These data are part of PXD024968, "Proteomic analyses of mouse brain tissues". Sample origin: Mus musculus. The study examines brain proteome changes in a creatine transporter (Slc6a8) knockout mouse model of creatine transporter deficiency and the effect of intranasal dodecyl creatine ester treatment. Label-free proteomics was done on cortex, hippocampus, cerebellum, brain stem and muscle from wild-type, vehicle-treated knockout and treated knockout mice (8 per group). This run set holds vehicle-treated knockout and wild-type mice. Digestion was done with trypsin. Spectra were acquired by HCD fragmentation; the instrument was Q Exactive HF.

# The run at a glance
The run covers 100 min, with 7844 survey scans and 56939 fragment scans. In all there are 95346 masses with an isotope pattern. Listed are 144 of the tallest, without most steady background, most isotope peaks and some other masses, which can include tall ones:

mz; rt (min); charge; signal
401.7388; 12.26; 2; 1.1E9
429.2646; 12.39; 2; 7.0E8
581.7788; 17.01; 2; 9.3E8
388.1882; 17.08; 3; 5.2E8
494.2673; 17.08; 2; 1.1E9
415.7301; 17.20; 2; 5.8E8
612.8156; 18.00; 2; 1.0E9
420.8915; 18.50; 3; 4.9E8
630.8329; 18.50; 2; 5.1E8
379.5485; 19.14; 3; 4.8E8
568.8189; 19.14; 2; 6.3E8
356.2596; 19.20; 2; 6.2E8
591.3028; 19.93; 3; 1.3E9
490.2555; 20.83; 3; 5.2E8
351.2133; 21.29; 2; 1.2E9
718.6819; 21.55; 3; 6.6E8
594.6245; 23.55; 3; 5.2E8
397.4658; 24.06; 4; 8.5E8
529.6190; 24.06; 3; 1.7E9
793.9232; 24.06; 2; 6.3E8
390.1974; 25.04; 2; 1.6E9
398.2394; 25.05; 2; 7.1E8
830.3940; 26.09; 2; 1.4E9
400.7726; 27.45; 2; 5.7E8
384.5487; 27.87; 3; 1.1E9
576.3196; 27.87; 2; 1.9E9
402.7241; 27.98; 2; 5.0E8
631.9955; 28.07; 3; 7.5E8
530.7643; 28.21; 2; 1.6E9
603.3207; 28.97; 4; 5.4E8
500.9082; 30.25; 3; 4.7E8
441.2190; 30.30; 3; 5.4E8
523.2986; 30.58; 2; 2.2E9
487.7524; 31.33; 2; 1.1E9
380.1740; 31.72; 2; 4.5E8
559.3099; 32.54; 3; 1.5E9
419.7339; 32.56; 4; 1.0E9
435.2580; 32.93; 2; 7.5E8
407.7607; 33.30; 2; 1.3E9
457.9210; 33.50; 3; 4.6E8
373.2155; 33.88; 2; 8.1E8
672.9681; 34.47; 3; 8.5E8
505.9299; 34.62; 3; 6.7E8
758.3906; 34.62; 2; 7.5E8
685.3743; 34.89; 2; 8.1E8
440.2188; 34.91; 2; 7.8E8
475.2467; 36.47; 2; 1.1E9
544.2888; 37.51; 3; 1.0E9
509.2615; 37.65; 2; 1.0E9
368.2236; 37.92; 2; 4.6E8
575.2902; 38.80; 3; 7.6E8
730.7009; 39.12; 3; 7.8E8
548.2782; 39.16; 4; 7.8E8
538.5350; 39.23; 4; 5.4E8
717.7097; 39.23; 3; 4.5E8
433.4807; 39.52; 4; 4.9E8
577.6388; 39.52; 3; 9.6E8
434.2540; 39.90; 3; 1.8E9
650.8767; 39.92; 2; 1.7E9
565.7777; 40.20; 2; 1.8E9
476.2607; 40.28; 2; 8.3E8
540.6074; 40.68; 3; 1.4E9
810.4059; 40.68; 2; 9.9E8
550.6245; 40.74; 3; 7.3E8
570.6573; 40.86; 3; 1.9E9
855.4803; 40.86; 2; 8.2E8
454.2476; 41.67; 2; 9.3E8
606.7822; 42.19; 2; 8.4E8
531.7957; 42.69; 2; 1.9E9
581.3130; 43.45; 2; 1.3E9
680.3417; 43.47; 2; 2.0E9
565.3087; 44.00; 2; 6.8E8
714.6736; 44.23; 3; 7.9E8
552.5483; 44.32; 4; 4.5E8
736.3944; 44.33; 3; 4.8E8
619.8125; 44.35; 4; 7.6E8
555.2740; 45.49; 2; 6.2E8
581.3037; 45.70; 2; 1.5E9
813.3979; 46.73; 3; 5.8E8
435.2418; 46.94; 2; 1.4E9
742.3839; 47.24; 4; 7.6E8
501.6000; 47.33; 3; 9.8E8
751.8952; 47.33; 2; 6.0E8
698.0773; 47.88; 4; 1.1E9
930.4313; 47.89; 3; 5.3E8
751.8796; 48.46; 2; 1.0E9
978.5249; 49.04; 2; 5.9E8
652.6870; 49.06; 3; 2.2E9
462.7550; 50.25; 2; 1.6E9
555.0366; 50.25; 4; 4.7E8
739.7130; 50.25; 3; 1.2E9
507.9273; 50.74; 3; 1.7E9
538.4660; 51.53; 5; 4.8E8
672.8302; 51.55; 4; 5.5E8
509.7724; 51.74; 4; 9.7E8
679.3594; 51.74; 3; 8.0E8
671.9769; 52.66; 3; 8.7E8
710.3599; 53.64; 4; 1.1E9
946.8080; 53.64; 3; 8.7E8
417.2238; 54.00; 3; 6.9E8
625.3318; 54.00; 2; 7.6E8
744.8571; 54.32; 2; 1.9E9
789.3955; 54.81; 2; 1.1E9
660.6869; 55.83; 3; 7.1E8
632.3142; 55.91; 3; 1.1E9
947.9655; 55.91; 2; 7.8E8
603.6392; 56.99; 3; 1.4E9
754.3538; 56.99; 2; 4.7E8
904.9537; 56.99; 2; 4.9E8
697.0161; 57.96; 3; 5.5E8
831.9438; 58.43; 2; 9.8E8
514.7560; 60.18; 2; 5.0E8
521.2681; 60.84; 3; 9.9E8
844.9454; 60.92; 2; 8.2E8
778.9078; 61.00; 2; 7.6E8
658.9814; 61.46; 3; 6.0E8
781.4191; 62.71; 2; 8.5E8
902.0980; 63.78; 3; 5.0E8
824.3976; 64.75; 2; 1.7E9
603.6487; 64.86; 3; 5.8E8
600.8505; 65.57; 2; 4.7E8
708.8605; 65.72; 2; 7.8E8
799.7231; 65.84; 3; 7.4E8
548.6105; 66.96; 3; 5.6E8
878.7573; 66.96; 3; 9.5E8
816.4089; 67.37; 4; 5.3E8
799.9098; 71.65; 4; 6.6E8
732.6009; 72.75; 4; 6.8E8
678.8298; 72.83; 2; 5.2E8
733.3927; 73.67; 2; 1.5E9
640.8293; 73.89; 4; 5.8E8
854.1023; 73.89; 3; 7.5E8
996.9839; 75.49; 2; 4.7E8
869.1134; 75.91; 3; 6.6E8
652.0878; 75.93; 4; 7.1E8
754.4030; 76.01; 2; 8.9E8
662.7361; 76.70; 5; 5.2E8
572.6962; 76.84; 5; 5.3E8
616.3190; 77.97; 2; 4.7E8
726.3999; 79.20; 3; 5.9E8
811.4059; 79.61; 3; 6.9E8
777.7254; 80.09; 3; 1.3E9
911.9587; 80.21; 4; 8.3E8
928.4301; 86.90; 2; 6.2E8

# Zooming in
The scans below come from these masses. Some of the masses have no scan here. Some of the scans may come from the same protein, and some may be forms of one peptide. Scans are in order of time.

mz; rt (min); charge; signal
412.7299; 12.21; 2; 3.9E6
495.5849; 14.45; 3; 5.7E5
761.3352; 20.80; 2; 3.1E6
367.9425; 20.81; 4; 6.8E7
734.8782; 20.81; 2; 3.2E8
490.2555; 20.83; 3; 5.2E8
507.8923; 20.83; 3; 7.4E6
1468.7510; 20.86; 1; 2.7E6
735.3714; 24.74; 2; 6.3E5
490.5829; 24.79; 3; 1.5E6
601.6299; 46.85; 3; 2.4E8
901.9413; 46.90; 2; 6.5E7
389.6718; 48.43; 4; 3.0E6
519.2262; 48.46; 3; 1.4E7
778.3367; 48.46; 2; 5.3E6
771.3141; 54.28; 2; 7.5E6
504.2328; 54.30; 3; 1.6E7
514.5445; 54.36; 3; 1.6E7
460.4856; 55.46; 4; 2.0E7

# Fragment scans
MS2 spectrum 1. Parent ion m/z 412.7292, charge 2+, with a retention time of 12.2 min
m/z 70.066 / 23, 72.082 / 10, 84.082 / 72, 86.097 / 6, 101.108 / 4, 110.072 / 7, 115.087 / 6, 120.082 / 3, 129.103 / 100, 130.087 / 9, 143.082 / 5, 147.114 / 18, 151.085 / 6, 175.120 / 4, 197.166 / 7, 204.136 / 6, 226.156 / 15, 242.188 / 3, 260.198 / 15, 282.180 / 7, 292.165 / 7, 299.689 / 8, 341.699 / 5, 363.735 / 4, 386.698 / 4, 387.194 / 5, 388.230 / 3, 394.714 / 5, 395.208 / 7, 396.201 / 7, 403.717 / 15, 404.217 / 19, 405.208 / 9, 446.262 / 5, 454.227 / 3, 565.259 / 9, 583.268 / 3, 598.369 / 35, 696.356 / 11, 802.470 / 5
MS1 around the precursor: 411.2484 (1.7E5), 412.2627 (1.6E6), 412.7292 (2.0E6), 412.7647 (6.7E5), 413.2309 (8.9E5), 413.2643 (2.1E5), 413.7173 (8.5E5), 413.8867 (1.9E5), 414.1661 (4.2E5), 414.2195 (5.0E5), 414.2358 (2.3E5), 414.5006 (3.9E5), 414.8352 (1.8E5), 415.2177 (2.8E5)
Proposed peptide: KLEGDLK with a sodium ion in place of a proton (+21.982 Da); the site is not settled
Estimated probability: 0.45
Next best: KLEGDIK with a sodium ion in place of a proton (+21.982 Da) (unlocalised) (confidence 0.45)
These differ only by I and L, which have the same mass.
From: Myosin-4 (Myh4, Q5SX39) (or a close relative)
Matched peaks (top candidate):
- 147.11: y1
- 260.20: y2
- 454.23: y4
- 583.27: y5
- 696.36: y6
- 242.19: b2
- 565.26: b5
- 129.10: y1-H2O
- 130.09: y1-NH3
- 101.11: a1
- 403.72: prec-H2O++
- 404.22: prec-NH3++
- 84.08: imm K-NH3
- 86.10: imm L/I

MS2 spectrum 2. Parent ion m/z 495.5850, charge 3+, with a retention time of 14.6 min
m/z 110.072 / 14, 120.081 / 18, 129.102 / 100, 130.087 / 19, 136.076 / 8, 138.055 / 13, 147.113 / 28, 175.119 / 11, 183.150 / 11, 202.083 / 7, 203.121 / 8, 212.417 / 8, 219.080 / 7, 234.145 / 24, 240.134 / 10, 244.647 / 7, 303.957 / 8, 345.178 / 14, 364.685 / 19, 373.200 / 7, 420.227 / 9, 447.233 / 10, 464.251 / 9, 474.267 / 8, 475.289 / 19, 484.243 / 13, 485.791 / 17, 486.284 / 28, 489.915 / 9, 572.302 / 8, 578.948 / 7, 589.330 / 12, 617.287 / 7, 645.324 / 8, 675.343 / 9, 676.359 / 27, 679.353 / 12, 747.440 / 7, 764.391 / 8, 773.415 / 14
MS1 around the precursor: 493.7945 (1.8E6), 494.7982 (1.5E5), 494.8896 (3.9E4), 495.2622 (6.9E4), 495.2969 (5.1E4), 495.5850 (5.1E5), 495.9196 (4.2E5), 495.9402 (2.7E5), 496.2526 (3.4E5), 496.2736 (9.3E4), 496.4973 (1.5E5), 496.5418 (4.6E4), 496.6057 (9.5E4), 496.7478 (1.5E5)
Proposed peptide: KKEFEM[Oxidation]SNLQSK
Estimated probability: 0.99
From: Myosin-4 (Myh4, Q5SX39) (or a close relative)
Matched peaks:
- 147.11: y1
- 234.15: y2
- 475.29: y4
- 589.33: y5
- 676.36: y6
- 129.10: b2++
- 130.09: y1-NH3
- 345.18: y3-NH3
- 572.30: y5-NH3
- 645.32: b5-NH3
- 489.92: prec-NH3+++
- 202.08: int SN
- 120.08: imm F

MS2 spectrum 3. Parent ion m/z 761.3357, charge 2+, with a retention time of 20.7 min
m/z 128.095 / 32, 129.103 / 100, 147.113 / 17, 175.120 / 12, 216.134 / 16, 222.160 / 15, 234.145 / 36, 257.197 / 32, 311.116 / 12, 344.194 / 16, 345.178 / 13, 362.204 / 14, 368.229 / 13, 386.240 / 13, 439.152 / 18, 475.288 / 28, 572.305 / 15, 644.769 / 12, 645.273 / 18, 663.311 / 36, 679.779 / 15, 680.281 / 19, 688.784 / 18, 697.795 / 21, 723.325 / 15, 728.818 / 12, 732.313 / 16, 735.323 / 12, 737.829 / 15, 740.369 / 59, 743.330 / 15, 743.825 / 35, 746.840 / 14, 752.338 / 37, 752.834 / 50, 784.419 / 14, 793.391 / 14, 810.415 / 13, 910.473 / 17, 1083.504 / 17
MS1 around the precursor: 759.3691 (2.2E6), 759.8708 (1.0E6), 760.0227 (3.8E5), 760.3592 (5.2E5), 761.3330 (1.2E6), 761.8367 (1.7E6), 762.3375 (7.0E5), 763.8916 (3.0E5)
Relative to scan 2, the neutral mass is about 36.92 Da heavier. The peaks in common include that scan's y1, y2 and y4.
Proposed peptide: KKEFEMSNLQSK plus an iron(III) ion in place of three protons (+52.911 Da), site not determined
Estimated probability: 0.90
From: Myosin-4 (Myh4, Q5SX39) (or a close relative)
Matched peaks:
- 147.11: y1
- 234.15: y2
- 362.20: y3
- 475.29: y4
- 257.20: b2
- 439.15: b3
- 644.77: b10++
- 129.10: y1-H2O
- 216.13: y2-H2O
- 344.19: y3-H2O
- 345.18: y3-NH3
- 572.31: y5-NH3
- 645.27: b10++ M+1

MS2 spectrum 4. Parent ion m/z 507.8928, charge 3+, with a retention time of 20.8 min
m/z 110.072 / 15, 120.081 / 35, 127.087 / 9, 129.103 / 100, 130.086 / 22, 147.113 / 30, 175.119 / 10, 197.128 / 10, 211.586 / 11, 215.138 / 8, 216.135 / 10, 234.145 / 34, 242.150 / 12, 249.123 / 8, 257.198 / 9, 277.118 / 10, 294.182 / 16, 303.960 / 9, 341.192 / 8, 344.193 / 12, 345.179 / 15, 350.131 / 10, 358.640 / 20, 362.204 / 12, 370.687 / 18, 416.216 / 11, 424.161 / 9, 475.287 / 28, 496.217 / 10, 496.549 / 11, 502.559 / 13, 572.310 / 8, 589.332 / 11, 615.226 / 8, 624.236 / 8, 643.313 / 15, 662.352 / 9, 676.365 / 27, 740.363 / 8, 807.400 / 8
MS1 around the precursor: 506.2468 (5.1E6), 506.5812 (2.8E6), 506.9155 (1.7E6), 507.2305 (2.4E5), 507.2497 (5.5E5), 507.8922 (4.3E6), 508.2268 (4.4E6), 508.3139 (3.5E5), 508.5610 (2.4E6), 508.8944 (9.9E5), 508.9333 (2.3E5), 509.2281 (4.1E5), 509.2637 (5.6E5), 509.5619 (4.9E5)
The same neutral mass as scan 3, in a different charge state and at about the same time. Shared peaks include that scan's b2, y1, y2, y3 and y4.
Proposed peptide: KKEFEMSNLQSK + an iron(III) ion in place of three protons (+52.911 Da) (site open)
Estimated probability: 0.90
From: Myosin-4 (Myh4, Q5SX39) (or a close relative)
Matched peaks:
- 147.11: y1
- 234.15: y2
- 362.20: y3
- 475.29: y4
- 589.33: y5
- 676.37: y6
- 807.40: y7
- 257.20: b2
- 129.10: b2++
- 130.09: y1-NH3
- 216.14: y2-H2O
- 344.19: y3-H2O
- 345.18: y3-NH3
- 572.31: y5-NH3
- 624.24: y10-H2O++
- 242.15: int LQ
- 249.12: int FE-CO
- 277.12: int FE
- 120.08: imm F

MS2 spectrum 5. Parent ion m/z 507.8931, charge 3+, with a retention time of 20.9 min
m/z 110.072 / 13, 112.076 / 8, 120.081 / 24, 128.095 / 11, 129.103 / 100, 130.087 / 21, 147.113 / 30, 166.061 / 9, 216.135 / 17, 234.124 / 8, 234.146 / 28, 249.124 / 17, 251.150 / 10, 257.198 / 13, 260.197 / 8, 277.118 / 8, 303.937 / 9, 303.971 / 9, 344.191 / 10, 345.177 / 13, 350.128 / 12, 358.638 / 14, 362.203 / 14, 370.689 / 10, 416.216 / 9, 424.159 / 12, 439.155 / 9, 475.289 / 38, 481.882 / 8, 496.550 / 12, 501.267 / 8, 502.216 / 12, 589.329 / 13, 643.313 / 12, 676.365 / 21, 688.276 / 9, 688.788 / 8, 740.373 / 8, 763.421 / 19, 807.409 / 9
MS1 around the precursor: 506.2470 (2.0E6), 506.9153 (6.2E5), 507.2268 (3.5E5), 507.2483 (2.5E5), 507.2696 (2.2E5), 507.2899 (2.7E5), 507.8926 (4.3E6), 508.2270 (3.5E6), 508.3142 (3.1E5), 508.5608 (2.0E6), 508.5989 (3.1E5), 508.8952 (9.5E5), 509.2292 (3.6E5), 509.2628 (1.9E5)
The same neutral mass as scan 3, in a different charge state and at about the same time. Recurring here: that scan's b2, b3, y1, y2, y3 and y4.
Proposed peptide: KKEFEMSNLQSK and an iron(III) ion in place of three protons (+52.911 Da), position not fixed by the fragments
Estimated probability: 0.90
From: Myosin-4 (Myh4, Q5SX39) (or a close relative)
Matched peaks:
- 147.11: y1
- 234.15: y2
- 362.20: y3
- 475.29: y4
- 589.33: y5
- 676.37: y6
- 807.41: y7
- 257.20: b2
- 129.10: b2++
- 439.16: b3
- 688.28: b11++
- 130.09: y1-NH3
- 216.14: y2-H2O
- 344.19: y3-H2O
- 345.18: y3-NH3
- 502.22: prec-NH3+++
- 249.12: int FE-CO
- 277.12: int FE
- 120.08: imm F

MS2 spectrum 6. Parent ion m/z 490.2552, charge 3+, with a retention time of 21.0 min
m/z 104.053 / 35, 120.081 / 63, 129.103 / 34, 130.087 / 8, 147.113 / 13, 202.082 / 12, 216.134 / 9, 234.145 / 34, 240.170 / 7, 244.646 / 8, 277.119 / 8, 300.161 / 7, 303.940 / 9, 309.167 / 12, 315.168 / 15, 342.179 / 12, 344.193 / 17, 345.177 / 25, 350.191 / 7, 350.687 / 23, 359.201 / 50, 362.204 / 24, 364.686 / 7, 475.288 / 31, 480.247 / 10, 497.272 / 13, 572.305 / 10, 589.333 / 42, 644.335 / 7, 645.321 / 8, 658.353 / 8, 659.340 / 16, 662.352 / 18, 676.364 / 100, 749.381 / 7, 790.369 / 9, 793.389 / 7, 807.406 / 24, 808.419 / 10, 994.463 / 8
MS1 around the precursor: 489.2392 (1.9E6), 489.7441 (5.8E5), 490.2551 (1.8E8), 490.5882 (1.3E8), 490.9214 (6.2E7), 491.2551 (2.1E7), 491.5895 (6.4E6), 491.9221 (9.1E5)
Compared with scan 2, the neutral mass is about 15.99 Da lighter. Shared peaks include scan 2's b2++, y1, y2, y4, y5 and y6.
Proposed peptide: KKEFEMSNLQSK
Estimated probability: 0.99
From: Myosin-4 (Myh4, Q5SX39) (or a close relative)
Matched peaks:
- 147.11: y1
- 234.15: y2
- 362.20: y3
- 475.29: y4
- 589.33: y5
- 676.36: y6
- 807.41: y7
- 129.10: b2++
- 662.35: b5
- 793.39: b6
- 994.46: b8
- 130.09: y1-NH3
- 216.13: y2-H2O
- 344.19: y3-H2O
- 345.18: y3-NH3
- 572.31: y5-NH3
- 658.35: y6-H2O
- 659.34: y6-NH3
- 240.17: b2-NH3
- 644.34: b5-H2O
- 645.32: b5-NH3
- 202.08: int SN
- 277.12: int EF
- 315.17: int SNL
- 104.05: imm M
- 120.08: imm F

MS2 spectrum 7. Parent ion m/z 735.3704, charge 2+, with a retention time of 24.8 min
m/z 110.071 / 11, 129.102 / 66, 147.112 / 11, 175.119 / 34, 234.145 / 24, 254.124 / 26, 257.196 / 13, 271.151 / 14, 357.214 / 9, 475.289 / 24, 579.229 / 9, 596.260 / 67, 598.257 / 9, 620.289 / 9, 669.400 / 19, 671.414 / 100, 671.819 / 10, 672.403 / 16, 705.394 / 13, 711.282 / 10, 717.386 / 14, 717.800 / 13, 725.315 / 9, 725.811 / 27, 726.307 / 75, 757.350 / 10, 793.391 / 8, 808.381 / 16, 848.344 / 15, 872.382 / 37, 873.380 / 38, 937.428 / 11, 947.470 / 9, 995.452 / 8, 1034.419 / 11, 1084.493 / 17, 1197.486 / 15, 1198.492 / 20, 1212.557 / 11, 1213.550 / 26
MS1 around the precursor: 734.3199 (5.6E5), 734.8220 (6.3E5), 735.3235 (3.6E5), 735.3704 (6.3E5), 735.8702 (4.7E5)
Against scan 6, the neutral mass is about 0.98 Da heavier. Recurring here: that scan's b6, y1, y2 and y4. Moved by the same mass: that scan's b8 to 995.45, y7 to 808.38.
Proposed peptide: KKEFEMSN[Deamidated]LQSK
Estimated probability: 0.98
From: Myosin-4 (Myh4, Q5SX39) (or a close relative)
Matched peaks:
- 147.11: y1
- 234.15: y2
- 475.29: y4
- 808.38: y7
- 937.43: y8
- 1084.49: y9
- 1213.55: y10
- 257.20: b2
- 793.39: b6
- 995.45: b8
- 129.10: y1-H2O

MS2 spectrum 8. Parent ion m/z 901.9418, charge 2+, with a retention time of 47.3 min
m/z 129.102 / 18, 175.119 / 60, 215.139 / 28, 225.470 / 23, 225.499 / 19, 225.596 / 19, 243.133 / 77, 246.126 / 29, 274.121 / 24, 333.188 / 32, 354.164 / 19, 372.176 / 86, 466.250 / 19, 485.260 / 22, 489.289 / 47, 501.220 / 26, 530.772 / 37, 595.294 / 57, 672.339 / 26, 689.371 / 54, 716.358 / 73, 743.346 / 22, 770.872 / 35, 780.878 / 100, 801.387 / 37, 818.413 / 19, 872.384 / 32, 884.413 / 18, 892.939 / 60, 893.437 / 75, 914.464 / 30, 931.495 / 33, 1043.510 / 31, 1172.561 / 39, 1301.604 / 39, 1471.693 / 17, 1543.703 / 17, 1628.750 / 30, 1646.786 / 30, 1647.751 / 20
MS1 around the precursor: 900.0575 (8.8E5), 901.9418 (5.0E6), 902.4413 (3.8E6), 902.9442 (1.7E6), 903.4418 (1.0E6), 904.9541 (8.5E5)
Proposed peptide: IEELEEEIEAERASR
Estimated probability: 0.99
From: Myosin-4 (Myh4, Q5SX39) (or a close relative)
Matched peaks:
- 175.12: y1
- 333.19: y3
- 489.29: y4
- 689.37: y6
- 818.41: y7
- 931.50: y8
- 466.25: y8++
- 530.77: y9++
- 595.29: y10++
- 716.36: y12++
- 780.88: y13++
- 243.13: b2
- 372.18: b3
- 485.26: b4
- 743.35: b6
- 872.38: b7
- 1628.75: b14
- 672.34: y6-NH3
- 801.39: y7-NH3
- 914.46: y8-NH3
- 1043.51: y9-NH3
- 1172.56: y10-NH3
- 1301.60: y11-NH3
- 354.16: b3-H2O
- 215.14: a2
- 892.94: prec-H2O++
- 501.22: int EELE
- 893.44: prec-H2O++ M+1

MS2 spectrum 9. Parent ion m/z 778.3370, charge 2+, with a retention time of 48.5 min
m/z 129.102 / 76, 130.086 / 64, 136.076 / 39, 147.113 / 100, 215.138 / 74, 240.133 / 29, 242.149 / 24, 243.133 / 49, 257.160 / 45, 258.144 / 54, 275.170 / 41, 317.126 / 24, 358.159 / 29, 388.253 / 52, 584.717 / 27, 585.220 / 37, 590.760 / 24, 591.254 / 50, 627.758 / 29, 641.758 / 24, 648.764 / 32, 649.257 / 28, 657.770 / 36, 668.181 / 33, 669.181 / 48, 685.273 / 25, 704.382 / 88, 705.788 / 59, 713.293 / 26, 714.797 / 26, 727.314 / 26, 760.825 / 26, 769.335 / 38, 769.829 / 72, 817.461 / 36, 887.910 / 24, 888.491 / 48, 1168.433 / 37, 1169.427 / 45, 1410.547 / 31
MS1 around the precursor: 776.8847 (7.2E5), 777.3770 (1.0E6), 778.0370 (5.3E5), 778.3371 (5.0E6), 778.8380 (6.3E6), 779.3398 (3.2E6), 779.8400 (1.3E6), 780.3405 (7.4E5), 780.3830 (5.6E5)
Proposed peptide: IEDEQALGMQLQK, carrying an iron(III) ion in place of three protons (+52.911 Da) at an undetermined site
Estimated probability: 0.90
From: Myosin-4 (Myh4, Q5SX39) (or a close relative)
Matched peaks:
- 147.11: y1
- 275.17: y2
- 388.25: y3
- 704.38: y6
- 817.46: y7
- 888.49: y8
- 243.13: b2
- 358.16: b3
- 668.18: b5
- 1168.43: b10
- 129.10: y1-H2O
- 130.09: y1-NH3
- 257.16: y2-H2O
- 258.14: y2-NH3
- 590.76: y10-H2O++
- 591.25: y10-NH3++
- 648.76: y11-NH3++
- 713.29: y12-NH3++
- 215.14: a2
- 769.34: prec-H2O++
- 769.83: prec-NH3++
- 242.15: int QL
- 317.13: int GMQ
- 1169.43: b10 M+1

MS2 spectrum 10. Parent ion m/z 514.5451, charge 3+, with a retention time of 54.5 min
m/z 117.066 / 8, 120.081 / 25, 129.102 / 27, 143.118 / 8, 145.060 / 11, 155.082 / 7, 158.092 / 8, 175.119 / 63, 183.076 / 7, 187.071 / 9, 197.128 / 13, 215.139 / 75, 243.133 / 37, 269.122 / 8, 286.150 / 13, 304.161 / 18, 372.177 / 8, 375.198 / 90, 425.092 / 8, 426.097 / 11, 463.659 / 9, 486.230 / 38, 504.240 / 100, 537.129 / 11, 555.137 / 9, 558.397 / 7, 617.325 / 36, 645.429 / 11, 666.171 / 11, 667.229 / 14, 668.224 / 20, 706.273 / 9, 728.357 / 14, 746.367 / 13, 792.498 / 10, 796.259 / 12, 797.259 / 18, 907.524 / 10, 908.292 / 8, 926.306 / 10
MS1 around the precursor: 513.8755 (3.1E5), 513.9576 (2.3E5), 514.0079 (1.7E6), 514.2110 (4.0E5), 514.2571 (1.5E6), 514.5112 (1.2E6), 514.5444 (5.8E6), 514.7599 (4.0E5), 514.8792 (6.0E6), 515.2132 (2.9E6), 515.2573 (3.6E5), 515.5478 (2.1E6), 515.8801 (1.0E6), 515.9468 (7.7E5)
Proposed peptide: IEELEEEIEAER with an iron(III) ion in place of three protons (+52.911 Da) (unlocalised)
Estimated probability: 0.45
Next best: IEELEEELEAER + an iron(III) ion in place of three protons (+52.911 Da) (site open) (confidence 0.45)
These differ only by I and L, which have the same mass.
From: Myosin-4 (Myh4, Q5SX39) (or a close relative)
Matched peaks (top candidate):
- 175.12: y1
- 304.16: y2
- 375.20: y3
- 504.24: y4
- 617.33: y5
- 746.37: y6
- 243.13: b2
- 372.18: b3
- 796.26: b6
- 158.09: y1-NH3
- 286.15: y2-H2O
- 486.23: y4-H2O
- 728.36: y6-H2O
- 215.14: a2

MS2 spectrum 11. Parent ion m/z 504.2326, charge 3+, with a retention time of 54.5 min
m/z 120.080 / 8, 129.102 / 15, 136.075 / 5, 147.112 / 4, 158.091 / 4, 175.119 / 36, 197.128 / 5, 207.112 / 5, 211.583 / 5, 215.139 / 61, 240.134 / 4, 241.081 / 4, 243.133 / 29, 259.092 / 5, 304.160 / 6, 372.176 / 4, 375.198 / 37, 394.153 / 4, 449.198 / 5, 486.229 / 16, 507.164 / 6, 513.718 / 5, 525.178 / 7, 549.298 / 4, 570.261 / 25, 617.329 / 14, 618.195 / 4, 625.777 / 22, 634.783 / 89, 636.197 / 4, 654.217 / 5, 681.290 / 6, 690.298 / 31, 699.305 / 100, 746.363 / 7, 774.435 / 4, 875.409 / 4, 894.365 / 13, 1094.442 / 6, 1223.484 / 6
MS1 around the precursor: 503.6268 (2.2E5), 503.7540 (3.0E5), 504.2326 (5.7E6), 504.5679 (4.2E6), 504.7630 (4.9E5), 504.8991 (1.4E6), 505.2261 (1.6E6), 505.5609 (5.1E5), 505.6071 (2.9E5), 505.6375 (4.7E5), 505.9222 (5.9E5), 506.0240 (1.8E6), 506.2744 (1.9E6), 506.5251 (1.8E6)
Proposed peptide: IEELEEEIEAER plus a sodium ion in place of a proton (+21.982 Da), site not determined
Estimated probability: 0.45
Next best: IEELEEELEAER with a sodium ion in place of a proton (+21.982 Da) (unlocalised) (confidence 0.45)
These differ only by I and L, which have the same mass.
From: Myosin-4 (Myh4, Q5SX39) (or a close relative)
Matched peaks (top candidate):
- 175.12: y1
- 304.16: y2
- 375.20: y3
- 617.33: y5
- 746.36: y6
- 449.20: y7++
- 513.72: y8++
- 570.26: y9++
- 634.78: y10++
- 699.31: y11++
- 243.13: b2
- 372.18: b3
- 894.37: b7
- 158.09: y1-NH3
- 486.23: y4-H2O
- 625.78: y10-H2O++
- 690.30: y11-H2O++
- 215.14: a2
- 241.08: int EE-H2O
- 259.09: int EE

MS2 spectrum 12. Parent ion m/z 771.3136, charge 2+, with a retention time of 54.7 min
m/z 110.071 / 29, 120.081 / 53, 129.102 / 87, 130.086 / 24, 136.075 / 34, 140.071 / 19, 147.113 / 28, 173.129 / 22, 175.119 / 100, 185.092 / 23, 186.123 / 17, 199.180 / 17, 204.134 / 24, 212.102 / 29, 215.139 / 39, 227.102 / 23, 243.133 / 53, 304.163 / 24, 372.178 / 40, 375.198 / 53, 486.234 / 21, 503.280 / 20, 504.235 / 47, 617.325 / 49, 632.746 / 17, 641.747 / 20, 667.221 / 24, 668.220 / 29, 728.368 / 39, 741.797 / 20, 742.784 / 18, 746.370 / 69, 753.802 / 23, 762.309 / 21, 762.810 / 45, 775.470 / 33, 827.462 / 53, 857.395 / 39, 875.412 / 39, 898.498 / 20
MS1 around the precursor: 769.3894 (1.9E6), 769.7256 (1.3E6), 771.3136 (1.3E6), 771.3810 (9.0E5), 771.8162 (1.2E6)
Proposed peptide: no reliable match

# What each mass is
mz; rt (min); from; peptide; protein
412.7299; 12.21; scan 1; KLEGDLK with a sodium ion in place of a proton (+21.982 Da); the site is not settled (I or L uncertain); Myh4 (or a close relative)
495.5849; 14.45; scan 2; KKEFEM[Oxidation]SNLQSK; Myh4 (or a close relative)
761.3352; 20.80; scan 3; KKEFEMSNLQSK plus an iron(III) ion in place of three protons (+52.911 Da), site not determined; Myh4 (or a close relative)
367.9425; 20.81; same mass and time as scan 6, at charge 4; KKEFEMSNLQSK; Myh4 (or a close relative)
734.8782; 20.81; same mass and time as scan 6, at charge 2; KKEFEMSNLQSK; Myh4 (or a close relative)
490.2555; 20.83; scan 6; KKEFEMSNLQSK; Myh4 (or a close relative)
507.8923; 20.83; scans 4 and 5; KKEFEMSNLQSK + an iron(III) ion in place of three protons (+52.911 Da) (site open); Myh4 (or a close relative)
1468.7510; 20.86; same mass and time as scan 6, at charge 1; KKEFEMSNLQSK; Myh4 (or a close relative)
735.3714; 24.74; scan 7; KKEFEMSN[Deamidated]LQSK; Myh4 (or a close relative)
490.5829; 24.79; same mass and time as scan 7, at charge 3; KKEFEMSN[Deamidated]LQSK; Myh4 (or a close relative)
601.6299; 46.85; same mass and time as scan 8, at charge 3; IEELEEEIEAERASR; Myh4 (or a close relative)
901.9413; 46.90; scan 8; IEELEEEIEAERASR; Myh4 (or a close relative)
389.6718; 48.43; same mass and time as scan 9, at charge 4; IEDEQALGMQLQK with an iron(III) ion in place of three protons (+52.911 Da) (unlocalised); Myh4 (or a close relative)
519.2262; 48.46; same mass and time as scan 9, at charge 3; IEDEQALGMQLQK and an iron(III) ion in place of three protons (+52.911 Da), position not fixed by the fragments; Myh4 (or a close relative)
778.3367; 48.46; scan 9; IEDEQALGMQLQK and an iron(III) ion in place of three protons (+52.911 Da), position not fixed by the fragments; Myh4 (or a close relative)
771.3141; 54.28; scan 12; unknown; -
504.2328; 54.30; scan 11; IEELEEEIEAER and a sodium ion in place of a proton (+21.982 Da), position not fixed by the fragments (I or L uncertain); Myh4 (or a close relative)
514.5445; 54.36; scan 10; IEELEEEIEAER and an iron(III) ion in place of three protons (+52.911 Da), position not fixed by the fragments (I or L uncertain); Myh4 (or a close relative)
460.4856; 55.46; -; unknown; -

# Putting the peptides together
- Scans 1, 2, 3, 4, 5, 6, 7, 8, 9, 10 and 11: 5 peptides of Myosin-4 (Myh4, Q5SX39). These scans cover residues 1058-1064, 1086-1110 and 1119-1133 of its 1939 residues. Each could also come from a close relative.